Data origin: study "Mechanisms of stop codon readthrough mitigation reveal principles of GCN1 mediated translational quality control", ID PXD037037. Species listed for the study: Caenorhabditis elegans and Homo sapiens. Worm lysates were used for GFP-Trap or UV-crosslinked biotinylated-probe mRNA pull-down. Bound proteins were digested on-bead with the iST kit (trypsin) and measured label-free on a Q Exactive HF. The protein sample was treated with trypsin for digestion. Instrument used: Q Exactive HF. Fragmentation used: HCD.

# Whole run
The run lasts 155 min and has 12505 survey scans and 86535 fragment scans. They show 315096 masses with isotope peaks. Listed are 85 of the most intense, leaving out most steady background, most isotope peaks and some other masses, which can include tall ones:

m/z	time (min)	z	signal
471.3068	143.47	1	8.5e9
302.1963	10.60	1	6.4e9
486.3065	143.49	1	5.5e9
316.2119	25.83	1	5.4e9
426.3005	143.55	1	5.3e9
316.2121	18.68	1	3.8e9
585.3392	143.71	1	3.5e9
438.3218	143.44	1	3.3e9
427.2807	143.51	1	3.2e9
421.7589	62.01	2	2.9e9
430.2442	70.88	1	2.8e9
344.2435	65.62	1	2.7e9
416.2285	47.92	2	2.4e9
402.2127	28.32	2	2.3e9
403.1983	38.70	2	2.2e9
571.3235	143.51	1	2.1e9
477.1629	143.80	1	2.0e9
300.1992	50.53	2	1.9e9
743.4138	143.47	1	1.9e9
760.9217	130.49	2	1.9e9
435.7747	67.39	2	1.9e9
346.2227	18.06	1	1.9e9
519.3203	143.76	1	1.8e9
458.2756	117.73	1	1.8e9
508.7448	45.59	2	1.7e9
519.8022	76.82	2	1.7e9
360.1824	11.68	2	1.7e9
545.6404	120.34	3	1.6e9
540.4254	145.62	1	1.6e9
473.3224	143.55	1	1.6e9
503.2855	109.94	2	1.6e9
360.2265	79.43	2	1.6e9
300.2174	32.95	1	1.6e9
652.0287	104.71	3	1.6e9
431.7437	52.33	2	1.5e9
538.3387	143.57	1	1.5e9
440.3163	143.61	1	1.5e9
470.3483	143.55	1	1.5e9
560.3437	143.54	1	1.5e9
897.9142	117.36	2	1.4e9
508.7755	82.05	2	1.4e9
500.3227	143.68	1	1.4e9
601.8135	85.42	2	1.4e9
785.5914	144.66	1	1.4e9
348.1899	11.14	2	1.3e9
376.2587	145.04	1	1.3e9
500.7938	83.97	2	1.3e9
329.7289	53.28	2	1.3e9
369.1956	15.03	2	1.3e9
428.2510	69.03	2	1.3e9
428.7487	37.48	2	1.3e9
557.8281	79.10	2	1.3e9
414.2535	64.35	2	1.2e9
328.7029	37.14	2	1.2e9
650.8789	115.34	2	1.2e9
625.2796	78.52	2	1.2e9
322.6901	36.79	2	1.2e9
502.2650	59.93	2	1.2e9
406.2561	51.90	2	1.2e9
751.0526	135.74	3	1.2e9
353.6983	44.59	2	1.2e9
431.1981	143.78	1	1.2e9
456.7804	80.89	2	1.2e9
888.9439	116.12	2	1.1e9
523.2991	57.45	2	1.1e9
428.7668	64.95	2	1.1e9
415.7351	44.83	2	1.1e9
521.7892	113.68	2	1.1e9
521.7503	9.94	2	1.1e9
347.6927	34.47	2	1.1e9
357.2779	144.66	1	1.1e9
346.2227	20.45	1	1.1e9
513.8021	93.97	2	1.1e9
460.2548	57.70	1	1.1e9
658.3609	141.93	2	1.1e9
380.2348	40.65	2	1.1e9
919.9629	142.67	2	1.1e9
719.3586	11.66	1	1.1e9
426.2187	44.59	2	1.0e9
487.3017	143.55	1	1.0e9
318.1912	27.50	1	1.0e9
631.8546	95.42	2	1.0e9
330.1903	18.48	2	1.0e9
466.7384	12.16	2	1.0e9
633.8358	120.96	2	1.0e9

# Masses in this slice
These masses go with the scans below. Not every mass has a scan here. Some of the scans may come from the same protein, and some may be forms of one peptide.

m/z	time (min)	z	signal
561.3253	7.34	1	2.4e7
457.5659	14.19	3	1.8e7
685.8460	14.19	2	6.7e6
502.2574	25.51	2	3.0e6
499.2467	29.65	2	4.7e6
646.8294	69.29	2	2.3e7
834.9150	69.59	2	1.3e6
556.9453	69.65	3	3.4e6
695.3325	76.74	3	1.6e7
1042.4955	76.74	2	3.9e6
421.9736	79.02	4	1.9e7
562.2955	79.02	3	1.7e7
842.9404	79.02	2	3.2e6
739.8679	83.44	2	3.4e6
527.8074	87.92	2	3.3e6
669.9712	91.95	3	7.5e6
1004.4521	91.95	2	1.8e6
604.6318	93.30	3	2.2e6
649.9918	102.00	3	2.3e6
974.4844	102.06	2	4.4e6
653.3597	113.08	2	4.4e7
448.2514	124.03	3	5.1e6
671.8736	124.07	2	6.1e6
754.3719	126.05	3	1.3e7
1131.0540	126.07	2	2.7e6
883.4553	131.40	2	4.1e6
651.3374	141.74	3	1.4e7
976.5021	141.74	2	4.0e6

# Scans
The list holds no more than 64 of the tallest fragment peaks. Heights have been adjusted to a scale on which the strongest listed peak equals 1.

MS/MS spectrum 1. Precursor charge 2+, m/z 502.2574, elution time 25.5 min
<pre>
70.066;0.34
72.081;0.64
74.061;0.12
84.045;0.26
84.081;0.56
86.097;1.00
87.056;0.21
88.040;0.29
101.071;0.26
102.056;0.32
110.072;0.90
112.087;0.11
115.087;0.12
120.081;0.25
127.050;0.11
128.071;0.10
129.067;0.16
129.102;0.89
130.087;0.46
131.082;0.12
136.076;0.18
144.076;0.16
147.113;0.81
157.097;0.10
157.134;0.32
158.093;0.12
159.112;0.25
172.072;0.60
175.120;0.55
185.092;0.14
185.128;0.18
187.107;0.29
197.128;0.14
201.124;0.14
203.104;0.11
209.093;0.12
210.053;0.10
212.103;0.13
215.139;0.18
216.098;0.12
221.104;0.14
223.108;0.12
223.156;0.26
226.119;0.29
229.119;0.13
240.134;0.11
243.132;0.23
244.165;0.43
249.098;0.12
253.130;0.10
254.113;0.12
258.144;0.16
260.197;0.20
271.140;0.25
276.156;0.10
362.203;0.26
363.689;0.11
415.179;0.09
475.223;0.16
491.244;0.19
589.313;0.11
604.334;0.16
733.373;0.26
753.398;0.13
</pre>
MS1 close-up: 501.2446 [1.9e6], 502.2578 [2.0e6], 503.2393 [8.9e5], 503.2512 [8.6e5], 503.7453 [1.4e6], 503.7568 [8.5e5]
Fragment assignments:
- y1, 147.113
- y3, 362.203
- y4, 491.244
- y5, 604.334
- y6, 733.373
- b2, 172.072
- b3, 271.140
- y1-H2O, 129.102
- y1-NH3, 130.087
- y2-NH3, 258.144
- b3-H2O, 253.130
- b3-NH3, 254.113
- a1, 87.056
- a2, 144.076
- V immonium, 72.081
- E-H2O immonium, 84.045
- K-NH3 immonium, 84.081
- L/I immonium, 86.097
- Q immonium, 101.071
- E immonium, 102.056
Best hit: NGVEIESQK
Conf.: 0.99

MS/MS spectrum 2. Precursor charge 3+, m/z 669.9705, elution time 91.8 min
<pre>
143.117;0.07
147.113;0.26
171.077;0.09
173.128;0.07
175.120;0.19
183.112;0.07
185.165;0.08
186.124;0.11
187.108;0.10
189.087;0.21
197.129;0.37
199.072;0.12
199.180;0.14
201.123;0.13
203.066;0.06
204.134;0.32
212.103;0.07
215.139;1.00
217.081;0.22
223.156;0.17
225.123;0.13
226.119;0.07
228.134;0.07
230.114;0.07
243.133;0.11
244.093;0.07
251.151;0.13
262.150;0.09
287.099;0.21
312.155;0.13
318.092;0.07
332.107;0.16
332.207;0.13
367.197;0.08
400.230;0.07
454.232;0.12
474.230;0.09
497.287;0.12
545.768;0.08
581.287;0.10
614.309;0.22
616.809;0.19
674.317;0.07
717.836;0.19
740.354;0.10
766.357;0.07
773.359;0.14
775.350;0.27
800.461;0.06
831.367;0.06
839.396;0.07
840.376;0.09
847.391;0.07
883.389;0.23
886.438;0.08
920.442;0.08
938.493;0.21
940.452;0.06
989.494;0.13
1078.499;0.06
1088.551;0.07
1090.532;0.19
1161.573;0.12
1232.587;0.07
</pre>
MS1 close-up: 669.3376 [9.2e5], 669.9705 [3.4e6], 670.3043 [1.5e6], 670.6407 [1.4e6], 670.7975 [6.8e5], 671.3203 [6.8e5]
Fragment assignments:
- y1, 147.113
- y2, 204.134
- y3, 367.197
- y4, 454.232
- y7, 886.438
- y9, 1090.532
- y9++, 545.768
- y10, 1161.573
- y10++, 581.287
- y11, 1232.587
- y11++, 616.809
- y12++, 674.317
- y13++, 717.836
- y14++, 775.350
- y16++, 883.389
- b2, 243.133
- y2-H2O, 186.124
- y2-NH3, 187.108
- y14-H2O++, 766.357
- y15-NH3++, 831.367
- b2-H2O, 225.123
- b3-H2O, 312.155
- a2, 215.139
- IS-CO internal, 173.128
- IS-H2O internal, 183.112
- SE-CO internal, 189.087
- SE-H2O internal, 199.072
- IS internal, 201.123
- DS internal, 203.066
- SE internal, 217.081
- DSD internal, 318.092
- SED internal, 332.107
Best hit: EISEDSDAAGFRFESYGK
Conf.: 0.99

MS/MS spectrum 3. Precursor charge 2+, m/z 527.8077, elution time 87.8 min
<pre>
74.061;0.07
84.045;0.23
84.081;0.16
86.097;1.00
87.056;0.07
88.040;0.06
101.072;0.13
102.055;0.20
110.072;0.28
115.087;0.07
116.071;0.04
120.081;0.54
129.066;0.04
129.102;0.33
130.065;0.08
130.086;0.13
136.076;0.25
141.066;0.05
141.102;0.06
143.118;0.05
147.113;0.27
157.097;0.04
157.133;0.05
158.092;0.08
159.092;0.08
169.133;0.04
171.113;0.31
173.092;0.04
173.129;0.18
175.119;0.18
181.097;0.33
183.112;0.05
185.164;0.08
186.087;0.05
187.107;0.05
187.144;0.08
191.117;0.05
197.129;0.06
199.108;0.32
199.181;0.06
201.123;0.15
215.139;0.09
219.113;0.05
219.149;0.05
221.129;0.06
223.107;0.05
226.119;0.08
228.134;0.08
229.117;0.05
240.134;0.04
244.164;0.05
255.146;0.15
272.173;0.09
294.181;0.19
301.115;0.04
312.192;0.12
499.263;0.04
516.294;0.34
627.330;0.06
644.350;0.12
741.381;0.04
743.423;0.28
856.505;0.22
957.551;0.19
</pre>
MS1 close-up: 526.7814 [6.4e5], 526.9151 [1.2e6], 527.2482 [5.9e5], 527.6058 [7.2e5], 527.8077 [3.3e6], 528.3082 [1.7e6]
Fragment assignments:
- y1, 175.119
- y2, 272.173
- y4, 516.294
- y5, 644.350
- y6, 743.423
- y7, 856.505
- y8, 957.551
- b2, 199.108
- b3, 312.192
- y1-NH3, 158.092
- y2-NH3, 255.146
- y4-NH3, 499.263
- y5-NH3, 627.330
- b2-H2O, 181.097
- b3-H2O, 294.181
- a2, 171.113
- TI-CO internal, 187.144
- TI-H2O internal, 197.129
- TI internal, 215.139
- QP internal, 226.119
- VQ internal, 228.134
- T immonium, 74.061
- Q-NH3 immonium, 84.045
- L/I immonium, 86.097
- Q immonium, 101.072
- F immonium, 120.081
Best hit: PTIVQPFPR
Conf.: 0.99

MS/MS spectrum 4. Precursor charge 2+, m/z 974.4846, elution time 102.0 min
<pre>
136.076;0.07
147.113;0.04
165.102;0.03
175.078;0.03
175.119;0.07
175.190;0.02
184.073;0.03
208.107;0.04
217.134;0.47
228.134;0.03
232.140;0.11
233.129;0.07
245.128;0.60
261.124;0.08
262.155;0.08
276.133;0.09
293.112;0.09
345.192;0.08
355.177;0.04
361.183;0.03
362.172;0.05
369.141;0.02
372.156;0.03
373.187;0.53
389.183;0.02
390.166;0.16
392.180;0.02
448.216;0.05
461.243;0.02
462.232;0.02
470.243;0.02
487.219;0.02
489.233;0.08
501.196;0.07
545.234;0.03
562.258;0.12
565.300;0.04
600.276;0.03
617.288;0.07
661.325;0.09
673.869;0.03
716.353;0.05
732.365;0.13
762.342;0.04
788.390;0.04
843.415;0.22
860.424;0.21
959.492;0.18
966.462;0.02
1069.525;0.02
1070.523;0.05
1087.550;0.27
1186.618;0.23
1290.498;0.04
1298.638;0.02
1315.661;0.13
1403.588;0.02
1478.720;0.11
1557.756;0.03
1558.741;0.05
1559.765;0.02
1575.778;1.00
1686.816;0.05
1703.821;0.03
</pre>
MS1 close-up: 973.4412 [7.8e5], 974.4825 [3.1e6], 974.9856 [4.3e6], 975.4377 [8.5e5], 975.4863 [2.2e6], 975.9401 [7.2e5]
Fragment assignments:
- y1, 175.119
- y2, 232.140
- y3, 361.183
- y4, 448.216
- y5, 562.258
- y6, 661.325
- y7, 732.365
- y8, 860.424
- y9, 959.492
- y10, 1087.550
- y11, 1186.618
- y12, 1315.661
- y13, 1478.720
- y14, 1575.778
- y14++, 788.390
- y15, 1703.821
- b2, 245.128
- b3, 373.187
- b4, 470.243
- b6, 762.342
- y5-NH3, 545.234
- y12-NH3, 1298.638
- y14-H2O, 1557.756
- y14-NH3, 1558.741
- y15-NH3, 1686.816
- b3-H2O, 355.177
- b9-H2O, 1070.523
- a2, 217.134
- a3, 345.192
- VQ internal, 228.134
- PY-CO internal, 233.129
- PY internal, 261.124
- FQ internal, 276.133
- YE internal, 293.112
- PYE-H2O internal, 372.156
- QPY internal, 389.183
- PYE internal, 390.166
- YEV internal, 392.180
- PYEV internal, 489.233
- Y immonium, 136.076
Best hit: PFQPYEVQVQAVNSEGR
Conf.: 0.99

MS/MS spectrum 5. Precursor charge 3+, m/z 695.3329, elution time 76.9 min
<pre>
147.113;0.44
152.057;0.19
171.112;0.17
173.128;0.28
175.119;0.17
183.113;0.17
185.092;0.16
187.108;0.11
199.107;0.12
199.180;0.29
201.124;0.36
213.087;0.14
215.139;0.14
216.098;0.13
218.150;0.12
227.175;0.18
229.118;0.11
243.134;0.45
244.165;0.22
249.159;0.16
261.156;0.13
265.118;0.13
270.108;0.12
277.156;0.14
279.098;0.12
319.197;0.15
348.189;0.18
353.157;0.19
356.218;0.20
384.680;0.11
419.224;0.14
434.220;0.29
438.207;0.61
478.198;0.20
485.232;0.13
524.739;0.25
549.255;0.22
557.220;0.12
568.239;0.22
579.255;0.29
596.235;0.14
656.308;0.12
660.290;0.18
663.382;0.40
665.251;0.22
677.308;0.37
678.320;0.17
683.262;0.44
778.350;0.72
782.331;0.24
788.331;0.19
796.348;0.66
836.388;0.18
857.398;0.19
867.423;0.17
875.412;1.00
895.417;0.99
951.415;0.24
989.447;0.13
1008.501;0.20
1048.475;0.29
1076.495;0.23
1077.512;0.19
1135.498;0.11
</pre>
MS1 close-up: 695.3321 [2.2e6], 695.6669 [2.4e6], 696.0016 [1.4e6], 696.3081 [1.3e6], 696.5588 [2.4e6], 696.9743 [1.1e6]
Fragment assignments:
- y1, 147.113
- y2, 218.150
- y3, 319.197
- y4, 434.220
- y5, 549.255
- y6, 677.308
- y7, 778.350
- y8, 875.412
- y8++, 438.207
- y9, 989.447
- y10, 1076.495
- b2, 229.118
- b5, 596.235
- b6, 683.262
- b7, 796.348
- b8, 895.417
- b9, 1008.501
- y6-NH3, 660.290
- y8-H2O, 857.398
- b6-H2O, 665.251
- b10-H2O, 1077.512
- a2, 201.124
- a5, 568.239
- a8, 867.423
- PT-CO internal, 171.112
- PT internal, 199.107
- PTQDD internal, 557.220
Best hit: IDDDHSLVISNPTQDDTAK
Conf.: 0.99

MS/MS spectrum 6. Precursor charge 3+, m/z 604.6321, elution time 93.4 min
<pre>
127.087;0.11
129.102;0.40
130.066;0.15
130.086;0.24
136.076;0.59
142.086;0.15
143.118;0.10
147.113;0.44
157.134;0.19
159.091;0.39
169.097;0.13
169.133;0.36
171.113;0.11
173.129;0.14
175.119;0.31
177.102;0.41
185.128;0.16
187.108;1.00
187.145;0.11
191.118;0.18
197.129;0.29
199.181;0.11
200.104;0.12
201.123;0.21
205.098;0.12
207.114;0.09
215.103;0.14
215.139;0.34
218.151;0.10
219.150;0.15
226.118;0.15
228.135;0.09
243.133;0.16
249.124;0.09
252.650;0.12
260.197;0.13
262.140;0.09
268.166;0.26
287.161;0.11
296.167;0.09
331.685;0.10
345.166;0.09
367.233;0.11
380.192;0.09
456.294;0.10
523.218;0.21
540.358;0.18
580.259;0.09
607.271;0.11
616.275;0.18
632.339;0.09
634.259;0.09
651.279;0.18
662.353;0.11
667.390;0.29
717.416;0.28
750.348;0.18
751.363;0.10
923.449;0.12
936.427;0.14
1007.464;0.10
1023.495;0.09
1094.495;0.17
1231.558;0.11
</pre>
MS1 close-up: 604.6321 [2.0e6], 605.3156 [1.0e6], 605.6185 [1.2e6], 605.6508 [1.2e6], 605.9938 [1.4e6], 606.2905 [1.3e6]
Fragment assignments:
- y1, 147.113
- y2, 262.140
- y4, 523.218
- y5, 651.279
- y6, 750.348
- y7, 936.427
- y8, 1007.464
- y9, 1094.495
- y10, 1231.558
- y10++, 616.275
- b2, 215.103
- y1-H2O, 129.102
- y1-NH3, 130.086
- y10-H2O++, 607.271
- a2, 187.108
- PVA internal, 268.166
- VPVA internal, 367.233
- W immonium, 159.091
Best hit: DVPVAVHSAWVQTC(cam)DK
Conf.: 0.99

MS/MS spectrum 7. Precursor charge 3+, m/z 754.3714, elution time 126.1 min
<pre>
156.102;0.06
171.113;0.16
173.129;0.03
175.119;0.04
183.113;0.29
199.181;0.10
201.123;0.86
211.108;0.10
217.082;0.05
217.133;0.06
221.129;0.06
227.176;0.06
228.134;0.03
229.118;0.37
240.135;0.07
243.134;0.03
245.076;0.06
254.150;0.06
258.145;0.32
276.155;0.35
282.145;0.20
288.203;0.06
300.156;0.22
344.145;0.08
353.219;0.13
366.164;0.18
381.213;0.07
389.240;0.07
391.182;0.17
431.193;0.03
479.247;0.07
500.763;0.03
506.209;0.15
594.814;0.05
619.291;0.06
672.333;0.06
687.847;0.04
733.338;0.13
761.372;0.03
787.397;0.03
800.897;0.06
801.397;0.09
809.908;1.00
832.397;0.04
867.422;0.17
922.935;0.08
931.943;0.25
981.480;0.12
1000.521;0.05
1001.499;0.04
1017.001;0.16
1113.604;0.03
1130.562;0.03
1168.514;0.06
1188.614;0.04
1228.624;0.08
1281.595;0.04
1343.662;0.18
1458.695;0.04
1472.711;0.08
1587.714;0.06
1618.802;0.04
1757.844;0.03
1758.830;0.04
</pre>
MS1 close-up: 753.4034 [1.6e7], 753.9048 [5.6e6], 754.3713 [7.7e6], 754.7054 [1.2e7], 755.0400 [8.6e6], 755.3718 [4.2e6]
Fragment assignments:
- y2, 276.155
- y3, 391.182
- y4, 506.209
- y5, 619.291
- y6, 733.338
- y7, 832.397
- y10, 1188.614
- y10++, 594.814
- y12++, 687.847
- y13++, 761.372
- y14, 1618.802
- y14++, 809.908
- y15++, 867.422
- y16++, 931.943
- y17++, 981.480
- y18++, 1017.001
- b2, 229.118
- b3, 300.156
- y2-H2O, 258.145
- y14-H2O++, 800.897
- y14-NH3++, 801.397
- y16-H2O++, 922.935
- b2-H2O, 211.108
- b3-H2O, 282.145
- b4-H2O, 381.213
- a2, 201.123
- VA internal, 171.113
- ED-CO internal, 217.082
- NL internal, 228.134
- ED internal, 245.076
- VED internal, 344.145
- DPFA internal, 431.193
Best hit: EVAVEDPFADRVTVNLDDEK
Conf.: 0.99

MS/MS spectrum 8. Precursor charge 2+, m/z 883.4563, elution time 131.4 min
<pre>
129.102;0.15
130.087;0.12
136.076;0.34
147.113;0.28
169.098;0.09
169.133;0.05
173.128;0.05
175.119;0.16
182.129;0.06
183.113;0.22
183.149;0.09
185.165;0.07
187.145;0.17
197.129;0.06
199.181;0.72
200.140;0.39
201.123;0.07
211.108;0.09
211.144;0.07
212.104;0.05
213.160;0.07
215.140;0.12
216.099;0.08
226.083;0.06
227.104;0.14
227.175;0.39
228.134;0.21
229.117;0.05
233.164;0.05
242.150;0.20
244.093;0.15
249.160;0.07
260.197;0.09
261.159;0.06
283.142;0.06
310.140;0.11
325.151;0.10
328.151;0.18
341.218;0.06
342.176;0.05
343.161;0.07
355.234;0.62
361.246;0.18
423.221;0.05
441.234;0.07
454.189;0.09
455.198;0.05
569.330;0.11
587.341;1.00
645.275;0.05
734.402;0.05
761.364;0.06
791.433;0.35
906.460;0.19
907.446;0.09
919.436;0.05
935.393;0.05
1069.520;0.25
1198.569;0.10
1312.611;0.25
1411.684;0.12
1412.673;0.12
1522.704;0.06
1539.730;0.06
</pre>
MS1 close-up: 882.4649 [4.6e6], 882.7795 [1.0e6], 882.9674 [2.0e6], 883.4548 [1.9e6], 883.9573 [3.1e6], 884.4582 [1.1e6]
Fragment assignments:
- y1, 147.113
- y2, 260.197
- y3, 361.246
- y5, 587.341
- y6, 734.402
- y7, 791.433
- y8, 906.460
- y9, 1069.520
- y10, 1198.569
- y11, 1312.611
- y12, 1411.684
- y13, 1539.730
- b2, 227.175
- b3, 355.234
- y1-H2O, 129.102
- y1-NH3, 130.087
- y5-H2O, 569.330
- y13-NH3, 1522.704
- y13-H2O++, 761.364
- a2, 199.181
- TL-CO internal, 187.145
- TL-H2O internal, 197.129
- QV-CO internal, 200.140
- TL internal, 215.140
- NE-CO internal, 216.099
- NE-H2O internal, 226.083
- PE internal, 227.104
- QV internal, 228.134
- IQ internal, 242.150
- NE internal, 244.093
- PET-H2O internal, 310.140
- VNE-H2O internal, 325.151
- PET internal, 328.151
- IQV internal, 341.218
- QVN internal, 342.176
- VNE internal, 343.161
- PETL internal, 441.234
- Y immonium, 136.076
Best hit: LIQVNEYDGFPETLK
Conf.: 0.99

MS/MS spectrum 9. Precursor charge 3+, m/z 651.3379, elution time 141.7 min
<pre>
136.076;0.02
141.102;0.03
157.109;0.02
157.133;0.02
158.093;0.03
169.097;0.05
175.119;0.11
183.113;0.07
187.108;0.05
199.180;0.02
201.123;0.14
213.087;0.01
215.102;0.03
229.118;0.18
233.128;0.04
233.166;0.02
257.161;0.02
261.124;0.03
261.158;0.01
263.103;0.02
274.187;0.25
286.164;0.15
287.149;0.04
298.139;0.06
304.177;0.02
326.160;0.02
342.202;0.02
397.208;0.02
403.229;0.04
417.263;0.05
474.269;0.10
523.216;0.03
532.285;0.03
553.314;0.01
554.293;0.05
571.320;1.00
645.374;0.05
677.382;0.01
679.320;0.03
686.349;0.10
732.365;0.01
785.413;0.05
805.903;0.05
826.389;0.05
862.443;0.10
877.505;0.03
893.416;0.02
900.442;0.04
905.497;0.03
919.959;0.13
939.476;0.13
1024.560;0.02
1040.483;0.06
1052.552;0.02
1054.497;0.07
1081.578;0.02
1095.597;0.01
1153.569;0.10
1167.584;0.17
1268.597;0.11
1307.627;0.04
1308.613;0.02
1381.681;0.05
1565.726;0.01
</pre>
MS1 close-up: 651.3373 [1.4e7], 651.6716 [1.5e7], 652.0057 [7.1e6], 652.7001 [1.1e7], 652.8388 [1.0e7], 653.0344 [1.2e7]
Fragment assignments:
- y1, 175.119
- y2, 274.187
- y3, 403.229
- y4, 474.269
- y5, 571.320
- y5++, 286.164
- y6, 686.349
- y7, 785.413
- y8, 900.442
- y11, 1307.627
- y12++, 732.365
- y13++, 805.903
- y14++, 862.443
- y15++, 919.959
- b2, 229.118
- b3, 342.202
- b5, 645.374
- b7, 905.497
- b8, 1052.552
- b9, 1167.584
- b11, 1381.681
- y1-H2O, 157.109
- y1-NH3, 158.093
- y2-NH3, 257.161
- y5-H2O, 553.314
- y5-NH3, 554.293
- a2, 201.123
- a8, 1024.560
- PA-CO internal, 141.102
- PA internal, 169.097
- DV-CO internal, 187.108
- DP internal, 213.087
- DV internal, 215.102
- PY-CO internal, 233.128
- LF-CO internal, 233.166
- PY internal, 261.124
- LF internal, 261.158
- FD internal, 263.103
- PAE internal, 298.139
- FR internal, 304.177
- PAEV internal, 397.208
- LFR internal, 417.263
- PYFD internal, 523.216
- DLFR internal, 532.285
- Y immonium, 136.076
Best hit: IDLFRPYFDVDPAEVR
Conf.: 0.99

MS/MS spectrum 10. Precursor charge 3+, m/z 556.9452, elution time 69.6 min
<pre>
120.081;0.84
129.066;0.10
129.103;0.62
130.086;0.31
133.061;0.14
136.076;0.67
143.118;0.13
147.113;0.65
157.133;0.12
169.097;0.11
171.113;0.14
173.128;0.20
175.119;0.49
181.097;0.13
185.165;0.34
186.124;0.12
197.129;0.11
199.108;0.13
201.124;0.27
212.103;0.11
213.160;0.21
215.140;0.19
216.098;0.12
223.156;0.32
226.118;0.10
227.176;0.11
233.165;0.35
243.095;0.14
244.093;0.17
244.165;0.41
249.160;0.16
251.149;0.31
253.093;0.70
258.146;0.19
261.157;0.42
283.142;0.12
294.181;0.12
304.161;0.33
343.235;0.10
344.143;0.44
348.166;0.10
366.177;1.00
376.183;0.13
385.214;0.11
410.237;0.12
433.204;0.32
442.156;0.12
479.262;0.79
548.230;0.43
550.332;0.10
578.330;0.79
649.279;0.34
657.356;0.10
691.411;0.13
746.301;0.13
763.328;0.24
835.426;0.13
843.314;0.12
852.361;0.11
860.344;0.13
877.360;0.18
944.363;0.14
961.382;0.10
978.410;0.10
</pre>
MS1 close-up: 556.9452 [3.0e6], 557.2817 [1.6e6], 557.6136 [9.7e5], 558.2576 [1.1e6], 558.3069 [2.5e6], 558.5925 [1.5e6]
Fragment assignments:
- y1, 175.119
- y2, 304.161
- y3, 433.204
- y4, 548.230
- y5, 649.279
- y6, 763.328
- y7, 877.360
- y8, 978.410
- b2, 253.093
- b3, 366.177
- b4, 479.262
- b5, 578.330
- b6, 691.411
- y6-NH3, 746.301
- y7-NH3, 860.344
- y8-NH3, 961.382
- b3-H2O, 348.166
- a5, 550.332
Best hit: DHLIVITNNTDEER
Conf.: 0.99

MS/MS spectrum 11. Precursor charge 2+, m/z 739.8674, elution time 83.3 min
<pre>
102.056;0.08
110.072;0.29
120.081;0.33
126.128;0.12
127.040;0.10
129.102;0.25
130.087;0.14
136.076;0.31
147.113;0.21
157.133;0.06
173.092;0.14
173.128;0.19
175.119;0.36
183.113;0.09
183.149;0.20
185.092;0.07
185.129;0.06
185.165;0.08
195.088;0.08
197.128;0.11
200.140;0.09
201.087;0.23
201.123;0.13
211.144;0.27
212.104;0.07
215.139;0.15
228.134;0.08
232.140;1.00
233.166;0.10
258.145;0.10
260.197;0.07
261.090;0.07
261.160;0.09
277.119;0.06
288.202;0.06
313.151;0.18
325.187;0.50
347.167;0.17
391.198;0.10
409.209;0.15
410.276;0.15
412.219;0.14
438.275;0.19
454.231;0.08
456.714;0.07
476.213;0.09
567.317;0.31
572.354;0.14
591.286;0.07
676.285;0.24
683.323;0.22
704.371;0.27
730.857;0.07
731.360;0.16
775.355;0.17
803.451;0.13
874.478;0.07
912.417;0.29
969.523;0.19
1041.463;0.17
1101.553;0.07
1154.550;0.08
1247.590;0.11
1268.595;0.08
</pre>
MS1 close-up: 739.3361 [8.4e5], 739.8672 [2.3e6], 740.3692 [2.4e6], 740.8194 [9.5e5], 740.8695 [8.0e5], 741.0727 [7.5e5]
Fragment assignments:
- y1, 175.119
- y2, 232.140
- y3, 347.167
- b2, 200.140
- b10, 1247.590
- b2-NH3, 183.113
- precursor-NH3++, 731.360
Best hit: KAWWM(ox)GRSLDGR
Conf.: 0.20
Not ruled out: AEINSM(ox)LDETALR 0.15

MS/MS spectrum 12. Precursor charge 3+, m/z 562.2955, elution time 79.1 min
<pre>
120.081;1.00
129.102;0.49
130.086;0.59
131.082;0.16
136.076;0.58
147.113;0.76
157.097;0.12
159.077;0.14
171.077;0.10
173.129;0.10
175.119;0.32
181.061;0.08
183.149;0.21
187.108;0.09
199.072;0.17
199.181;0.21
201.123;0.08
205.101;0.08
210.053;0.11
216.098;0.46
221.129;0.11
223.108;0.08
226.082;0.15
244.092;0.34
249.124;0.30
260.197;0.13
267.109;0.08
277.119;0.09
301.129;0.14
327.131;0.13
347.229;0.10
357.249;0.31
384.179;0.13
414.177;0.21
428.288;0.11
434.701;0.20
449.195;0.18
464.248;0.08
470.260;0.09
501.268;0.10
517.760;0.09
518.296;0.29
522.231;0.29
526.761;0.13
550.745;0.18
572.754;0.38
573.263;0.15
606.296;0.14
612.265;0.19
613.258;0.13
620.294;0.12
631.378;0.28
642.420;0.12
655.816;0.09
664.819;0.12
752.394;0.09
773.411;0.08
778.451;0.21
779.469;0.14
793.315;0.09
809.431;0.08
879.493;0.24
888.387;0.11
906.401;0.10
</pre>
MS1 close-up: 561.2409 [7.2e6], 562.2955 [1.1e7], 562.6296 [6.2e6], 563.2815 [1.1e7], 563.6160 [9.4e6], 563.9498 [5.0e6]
Fragment assignments:
- y1, 147.113
- y2, 260.197
- y3, 357.249
- y4, 428.288
- y6, 642.420
- y7, 779.469
- y12+++, 470.260
- b2, 277.119
- b3, 414.177
- b6, 793.315
- b7, 906.401
- b8++, 522.231
- b9++, 572.754
- b11++, 664.819
- y1-H2O, 129.102
- y1-NH3, 130.086
- b7-H2O, 888.387
- b10-H2O++, 620.294
- b11-H2O++, 655.816
- a2, 249.124
- SI-CO internal, 173.129
- SI internal, 201.123
- EH internal, 267.109
- HY internal, 301.129
- F immonium, 120.081
- Y immonium, 136.076
Best hit: FEHYESIHTIAPIK
Conf.: 0.99

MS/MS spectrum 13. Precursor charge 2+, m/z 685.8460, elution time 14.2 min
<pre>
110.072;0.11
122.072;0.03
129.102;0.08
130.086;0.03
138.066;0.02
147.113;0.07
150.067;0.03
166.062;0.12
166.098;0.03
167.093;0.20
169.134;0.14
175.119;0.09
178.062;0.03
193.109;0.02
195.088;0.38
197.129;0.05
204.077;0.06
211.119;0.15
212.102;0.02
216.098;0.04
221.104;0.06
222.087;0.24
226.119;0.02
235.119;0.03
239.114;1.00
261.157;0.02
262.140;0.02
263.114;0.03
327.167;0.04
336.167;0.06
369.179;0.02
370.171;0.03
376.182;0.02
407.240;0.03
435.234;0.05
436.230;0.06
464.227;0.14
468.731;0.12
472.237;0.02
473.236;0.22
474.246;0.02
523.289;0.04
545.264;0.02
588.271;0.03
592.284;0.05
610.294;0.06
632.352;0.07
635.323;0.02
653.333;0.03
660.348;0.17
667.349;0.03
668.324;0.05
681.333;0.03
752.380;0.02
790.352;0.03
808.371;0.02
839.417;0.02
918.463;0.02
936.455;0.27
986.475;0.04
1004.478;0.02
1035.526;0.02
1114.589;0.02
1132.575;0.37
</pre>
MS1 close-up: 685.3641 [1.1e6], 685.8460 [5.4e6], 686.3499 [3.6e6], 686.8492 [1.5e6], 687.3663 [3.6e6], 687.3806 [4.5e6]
Fragment assignments:
- y1, 147.113
- y2, 262.140
- y3, 376.182
- y4, 473.236
- y5, 610.294
- y6, 681.333
- y9, 936.455
- y9++, 468.731
- y10, 1035.526
- y11, 1132.575
- y12++, 635.323
- b2, 239.114
- b3, 336.167
- b4, 435.234
- y1-H2O, 129.102
- y1-NH3, 130.086
- y5-H2O, 592.284
- b2-H2O, 221.104
- a2, 211.119
- a4, 407.240
- PV-CO internal, 169.134
- PV internal, 197.129
- PN internal, 212.102
- HP internal, 235.119
- PSAA internal, 327.167
- PSAAH internal, 464.227
- PVPSAA internal, 523.289
- H immonium, 110.072
Best hit: THPVPSAAHPNDK
Conf.: 0.99

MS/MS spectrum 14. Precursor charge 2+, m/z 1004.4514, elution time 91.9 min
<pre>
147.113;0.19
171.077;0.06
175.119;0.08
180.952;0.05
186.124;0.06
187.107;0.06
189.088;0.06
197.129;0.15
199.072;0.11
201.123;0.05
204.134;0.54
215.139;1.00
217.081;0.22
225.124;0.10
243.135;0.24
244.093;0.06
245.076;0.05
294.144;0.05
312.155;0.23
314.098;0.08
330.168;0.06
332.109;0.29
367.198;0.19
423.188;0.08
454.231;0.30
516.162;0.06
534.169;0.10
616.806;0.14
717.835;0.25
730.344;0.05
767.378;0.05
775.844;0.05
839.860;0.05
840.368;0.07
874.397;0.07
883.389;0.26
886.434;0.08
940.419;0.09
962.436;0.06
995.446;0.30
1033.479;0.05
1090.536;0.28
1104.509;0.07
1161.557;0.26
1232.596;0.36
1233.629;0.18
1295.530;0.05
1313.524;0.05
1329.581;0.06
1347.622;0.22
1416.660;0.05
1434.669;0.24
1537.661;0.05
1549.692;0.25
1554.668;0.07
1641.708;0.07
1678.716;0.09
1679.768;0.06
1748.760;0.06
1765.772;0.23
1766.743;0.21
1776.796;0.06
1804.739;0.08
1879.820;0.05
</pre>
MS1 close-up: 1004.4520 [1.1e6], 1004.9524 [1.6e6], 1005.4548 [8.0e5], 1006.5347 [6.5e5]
Same neutral mass as scan 2, at another charge and at about the same time. Shared peaks include that scan's y4, y7, y9, y10, y11, y11++, y13++ and y16++.
Fragment assignments:
- y1, 147.113
- y2, 204.134
- y3, 367.198
- y4, 454.231
- y6, 730.344
- y7, 886.434
- y9, 1090.536
- y10, 1161.557
- y11, 1232.596
- y11++, 616.806
- y12, 1347.622
- y13, 1434.669
- y13++, 717.835
- y14, 1549.692
- y15, 1678.716
- y15++, 839.860
- y16, 1765.772
- y16++, 883.389
- b2, 243.135
- b3, 330.168
- b14, 1554.668
- b15, 1641.708
- b16, 1804.739
- y2-H2O, 186.124
- y2-NH3, 187.107
- y13-H2O, 1416.660
- y16-NH3, 1748.760
- y16-H2O++, 874.397
- b2-H2O, 225.124
- b3-H2O, 312.155
- b14-NH3, 1537.661
- a2, 215.139
- precursor-H2O++, 995.446
- SE-CO internal, 189.088
- SE-H2O internal, 199.072
- IS internal, 201.123
- SE internal, 217.081
- ED internal, 245.076
- SED-H2O internal, 314.098
- SED internal, 332.109
- y15++ isotope, 840.368
Best hit: EISEDSDAAGFRFESYGK
Conf.: 0.99

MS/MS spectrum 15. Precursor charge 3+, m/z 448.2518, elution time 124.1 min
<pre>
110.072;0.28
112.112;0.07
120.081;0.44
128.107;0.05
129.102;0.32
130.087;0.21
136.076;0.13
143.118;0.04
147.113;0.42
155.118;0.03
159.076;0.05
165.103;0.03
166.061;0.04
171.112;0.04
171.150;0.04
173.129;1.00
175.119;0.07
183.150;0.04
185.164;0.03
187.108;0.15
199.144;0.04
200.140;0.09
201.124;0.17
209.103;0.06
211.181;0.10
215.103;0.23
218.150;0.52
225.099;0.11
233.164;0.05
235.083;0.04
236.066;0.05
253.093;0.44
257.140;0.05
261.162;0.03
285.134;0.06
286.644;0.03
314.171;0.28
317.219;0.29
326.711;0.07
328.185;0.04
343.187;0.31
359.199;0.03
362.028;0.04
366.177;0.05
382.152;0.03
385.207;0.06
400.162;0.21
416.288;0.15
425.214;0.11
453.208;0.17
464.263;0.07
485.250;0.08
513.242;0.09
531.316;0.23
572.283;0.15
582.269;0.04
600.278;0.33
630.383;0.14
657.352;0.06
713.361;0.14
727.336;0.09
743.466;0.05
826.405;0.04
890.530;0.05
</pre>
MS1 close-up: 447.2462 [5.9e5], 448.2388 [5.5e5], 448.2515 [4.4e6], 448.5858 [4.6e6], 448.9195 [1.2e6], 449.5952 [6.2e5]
Fragment assignments:
- y1, 147.113
- y2, 218.150
- y3, 317.219
- y4, 416.288
- y5, 531.316
- y6, 630.383
- y7, 743.466
- y8, 890.530
- b2, 201.124
- b4, 453.208
- b5, 600.278
- b6, 713.361
- y1-H2O, 129.102
- y1-NH3, 130.087
- y2-H2O, 200.140
- b5-H2O, 582.269
- a2, 173.129
- a4, 425.214
- a5, 572.283
- VA-CO internal, 143.118
- VA internal, 171.112
- VV-CO internal, 171.150
- VD-CO internal, 187.108
- VV internal, 199.144
- VD internal, 215.103
- DH-CO internal, 225.099
- FI-CO internal, 233.164
- DH internal, 253.093
- HF-CO internal, 257.140
- FI internal, 261.162
- HF internal, 285.134
- VDV internal, 314.171
- IVD internal, 328.185
- LDH internal, 366.177
- DVVA internal, 385.207
- DHF internal, 400.162
- LDHF internal, 513.242
- H immonium, 110.072
- F immonium, 120.081
Best hit: SLDHFIVDVVAK
Conf.: 0.99

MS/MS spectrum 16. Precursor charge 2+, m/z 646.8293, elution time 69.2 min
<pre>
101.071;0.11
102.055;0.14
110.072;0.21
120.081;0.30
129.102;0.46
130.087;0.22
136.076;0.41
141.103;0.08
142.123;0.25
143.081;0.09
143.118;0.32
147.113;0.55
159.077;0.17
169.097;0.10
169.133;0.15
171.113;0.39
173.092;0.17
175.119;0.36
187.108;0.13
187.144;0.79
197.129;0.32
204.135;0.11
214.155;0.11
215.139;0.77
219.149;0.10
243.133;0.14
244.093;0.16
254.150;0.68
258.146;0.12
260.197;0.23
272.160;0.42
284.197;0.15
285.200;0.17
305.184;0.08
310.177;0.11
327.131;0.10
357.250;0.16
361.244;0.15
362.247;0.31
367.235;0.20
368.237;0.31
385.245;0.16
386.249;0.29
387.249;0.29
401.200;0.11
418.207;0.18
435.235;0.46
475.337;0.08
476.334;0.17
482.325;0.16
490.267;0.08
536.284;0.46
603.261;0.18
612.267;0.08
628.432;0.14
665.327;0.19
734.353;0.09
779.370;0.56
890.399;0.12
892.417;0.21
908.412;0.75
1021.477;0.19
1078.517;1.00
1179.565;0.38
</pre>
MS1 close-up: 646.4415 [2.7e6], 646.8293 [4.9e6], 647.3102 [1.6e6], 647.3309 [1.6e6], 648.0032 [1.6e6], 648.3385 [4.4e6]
Fragment assignments:
- y1, 175.119
- y3, 435.235
- y4, 536.284
- y5, 665.327
- y6, 779.370
- y7, 908.412
- y9, 1078.517
- y10, 1179.565
- b2, 215.139
- b3, 272.160
- b4, 385.245
- y3-NH3, 418.207
- y7-H2O, 890.399
- b2-H2O, 197.129
- b3-H2O, 254.150
- b4-H2O, 367.235
- a2, 187.144
- a4, 357.250
- GL-CO internal, 143.118
- TG internal, 159.077
- GL internal, 171.113
- LE internal, 243.133
- EN internal, 244.093
- TGLE internal, 401.200
- E immonium, 102.055
- Y immonium, 136.076
Best hit: ITGLENETPYR
Conf.: 0.99

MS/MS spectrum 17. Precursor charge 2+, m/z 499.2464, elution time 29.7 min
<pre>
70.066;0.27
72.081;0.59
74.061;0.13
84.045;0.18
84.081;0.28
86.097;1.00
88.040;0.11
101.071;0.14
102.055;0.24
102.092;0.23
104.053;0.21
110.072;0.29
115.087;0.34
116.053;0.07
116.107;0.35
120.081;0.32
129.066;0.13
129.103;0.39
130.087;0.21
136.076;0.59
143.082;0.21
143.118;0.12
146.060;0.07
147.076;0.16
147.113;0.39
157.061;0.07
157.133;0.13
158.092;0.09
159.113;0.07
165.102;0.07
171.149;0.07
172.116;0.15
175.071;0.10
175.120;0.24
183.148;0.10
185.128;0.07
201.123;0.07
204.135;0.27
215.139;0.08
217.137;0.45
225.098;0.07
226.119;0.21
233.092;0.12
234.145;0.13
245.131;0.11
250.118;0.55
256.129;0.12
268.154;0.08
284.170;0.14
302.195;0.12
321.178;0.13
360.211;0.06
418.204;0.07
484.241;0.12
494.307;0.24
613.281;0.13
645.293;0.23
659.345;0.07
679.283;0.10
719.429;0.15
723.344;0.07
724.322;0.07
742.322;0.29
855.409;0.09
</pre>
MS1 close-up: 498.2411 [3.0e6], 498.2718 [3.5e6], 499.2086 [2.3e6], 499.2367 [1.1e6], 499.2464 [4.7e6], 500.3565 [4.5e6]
Fragment assignments:
- y1, 147.113
- y2, 234.145
- y3, 321.178
- y4, 484.241
- y5, 613.281
- y6, 742.322
- y7, 855.409
- b2, 143.082
- y1-H2O, 129.103
- y1-NH3, 130.087
- y6-H2O, 724.322
- a2, 115.087
- E-H2O immonium, 84.045
- K-NH3 immonium, 84.081
- L/I immonium, 86.097
- E immonium, 102.055
- Y immonium, 136.076
Best hit: AAIEEYSSK
Conf.: 0.99

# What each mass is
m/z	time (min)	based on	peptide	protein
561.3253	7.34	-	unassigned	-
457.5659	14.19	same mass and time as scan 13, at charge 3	THPVPSAAHPNDK	sax-7
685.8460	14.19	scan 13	THPVPSAAHPNDK	sax-7
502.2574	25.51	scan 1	NGVEIESQK	sax-7
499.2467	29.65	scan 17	AAIEEYSSK	T-complex protein 11-like protein 1 (G5ECL1)
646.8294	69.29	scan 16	ITGLENETPYR	sax-7
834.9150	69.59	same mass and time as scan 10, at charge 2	DHLIVITNNTDEER	T-complex protein 11-like protein 1 (G5ECL1)
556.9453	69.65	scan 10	DHLIVITNNTDEER	T-complex protein 11-like protein 1 (G5ECL1)
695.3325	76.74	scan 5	IDDDHSLVISNPTQDDTAK	sax-7
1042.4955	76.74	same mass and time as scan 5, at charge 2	IDDDHSLVISNPTQDDTAK	sax-7
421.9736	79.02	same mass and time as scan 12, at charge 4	FEHYESIHTIAPIK	sax-7
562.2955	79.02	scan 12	FEHYESIHTIAPIK	sax-7
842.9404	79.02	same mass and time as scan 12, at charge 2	FEHYESIHTIAPIK	sax-7
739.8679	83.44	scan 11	KAWWM(ox)GRSLDGR (only a guess)	-
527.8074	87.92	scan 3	PTIVQPFPR	sax-7
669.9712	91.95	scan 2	EISEDSDAAGFRFESYGK	sax-7
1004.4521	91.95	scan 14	EISEDSDAAGFRFESYGK	sax-7
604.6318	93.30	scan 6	DVPVAVHSAWVQTC(cam)DK	sax-7
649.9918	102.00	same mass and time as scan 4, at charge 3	PFQPYEVQVQAVNSEGR	sax-7
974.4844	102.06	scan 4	PFQPYEVQVQAVNSEGR	sax-7
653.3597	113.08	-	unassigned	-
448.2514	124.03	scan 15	SLDHFIVDVVAK	Small-subunit processome Utp12 domain-containing protein (Q19433)
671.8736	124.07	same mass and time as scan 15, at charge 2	SLDHFIVDVVAK	Small-subunit processome Utp12 domain-containing protein (Q19433)
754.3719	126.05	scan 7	EVAVEDPFADRVTVNLDDEK	sax-7
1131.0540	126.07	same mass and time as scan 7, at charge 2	EVAVEDPFADRVTVNLDDEK	sax-7
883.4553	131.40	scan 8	LIQVNEYDGFPETLK	T-complex protein 11-like protein 1 (G5ECL1)
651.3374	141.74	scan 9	IDLFRPYFDVDPAEVR	Protein YIPF (O18212)
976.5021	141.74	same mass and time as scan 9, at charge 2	IDLFRPYFDVDPAEVR	Protein YIPF (O18212)

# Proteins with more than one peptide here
- Scans 1, 2, 3, 4, 5, 6, 7, 12, 13, 14 and 16: 10 peptides of Neuroglian (sax-7, Q53U87). These scans cover residues 293-310, 383-391, 537-545, 593-611, 633-648, 657-670, 689-701, 806-825, 829-845 and 1062-1072 of its 1331 residues.
- Scans 8, 10 and 17: 3 peptides of T-complex protein 11-like protein 1 (CELE_M05D6.2, G5ECL1). These scans cover residues 230-238, 307-321 and 367-380 of its 521 residues.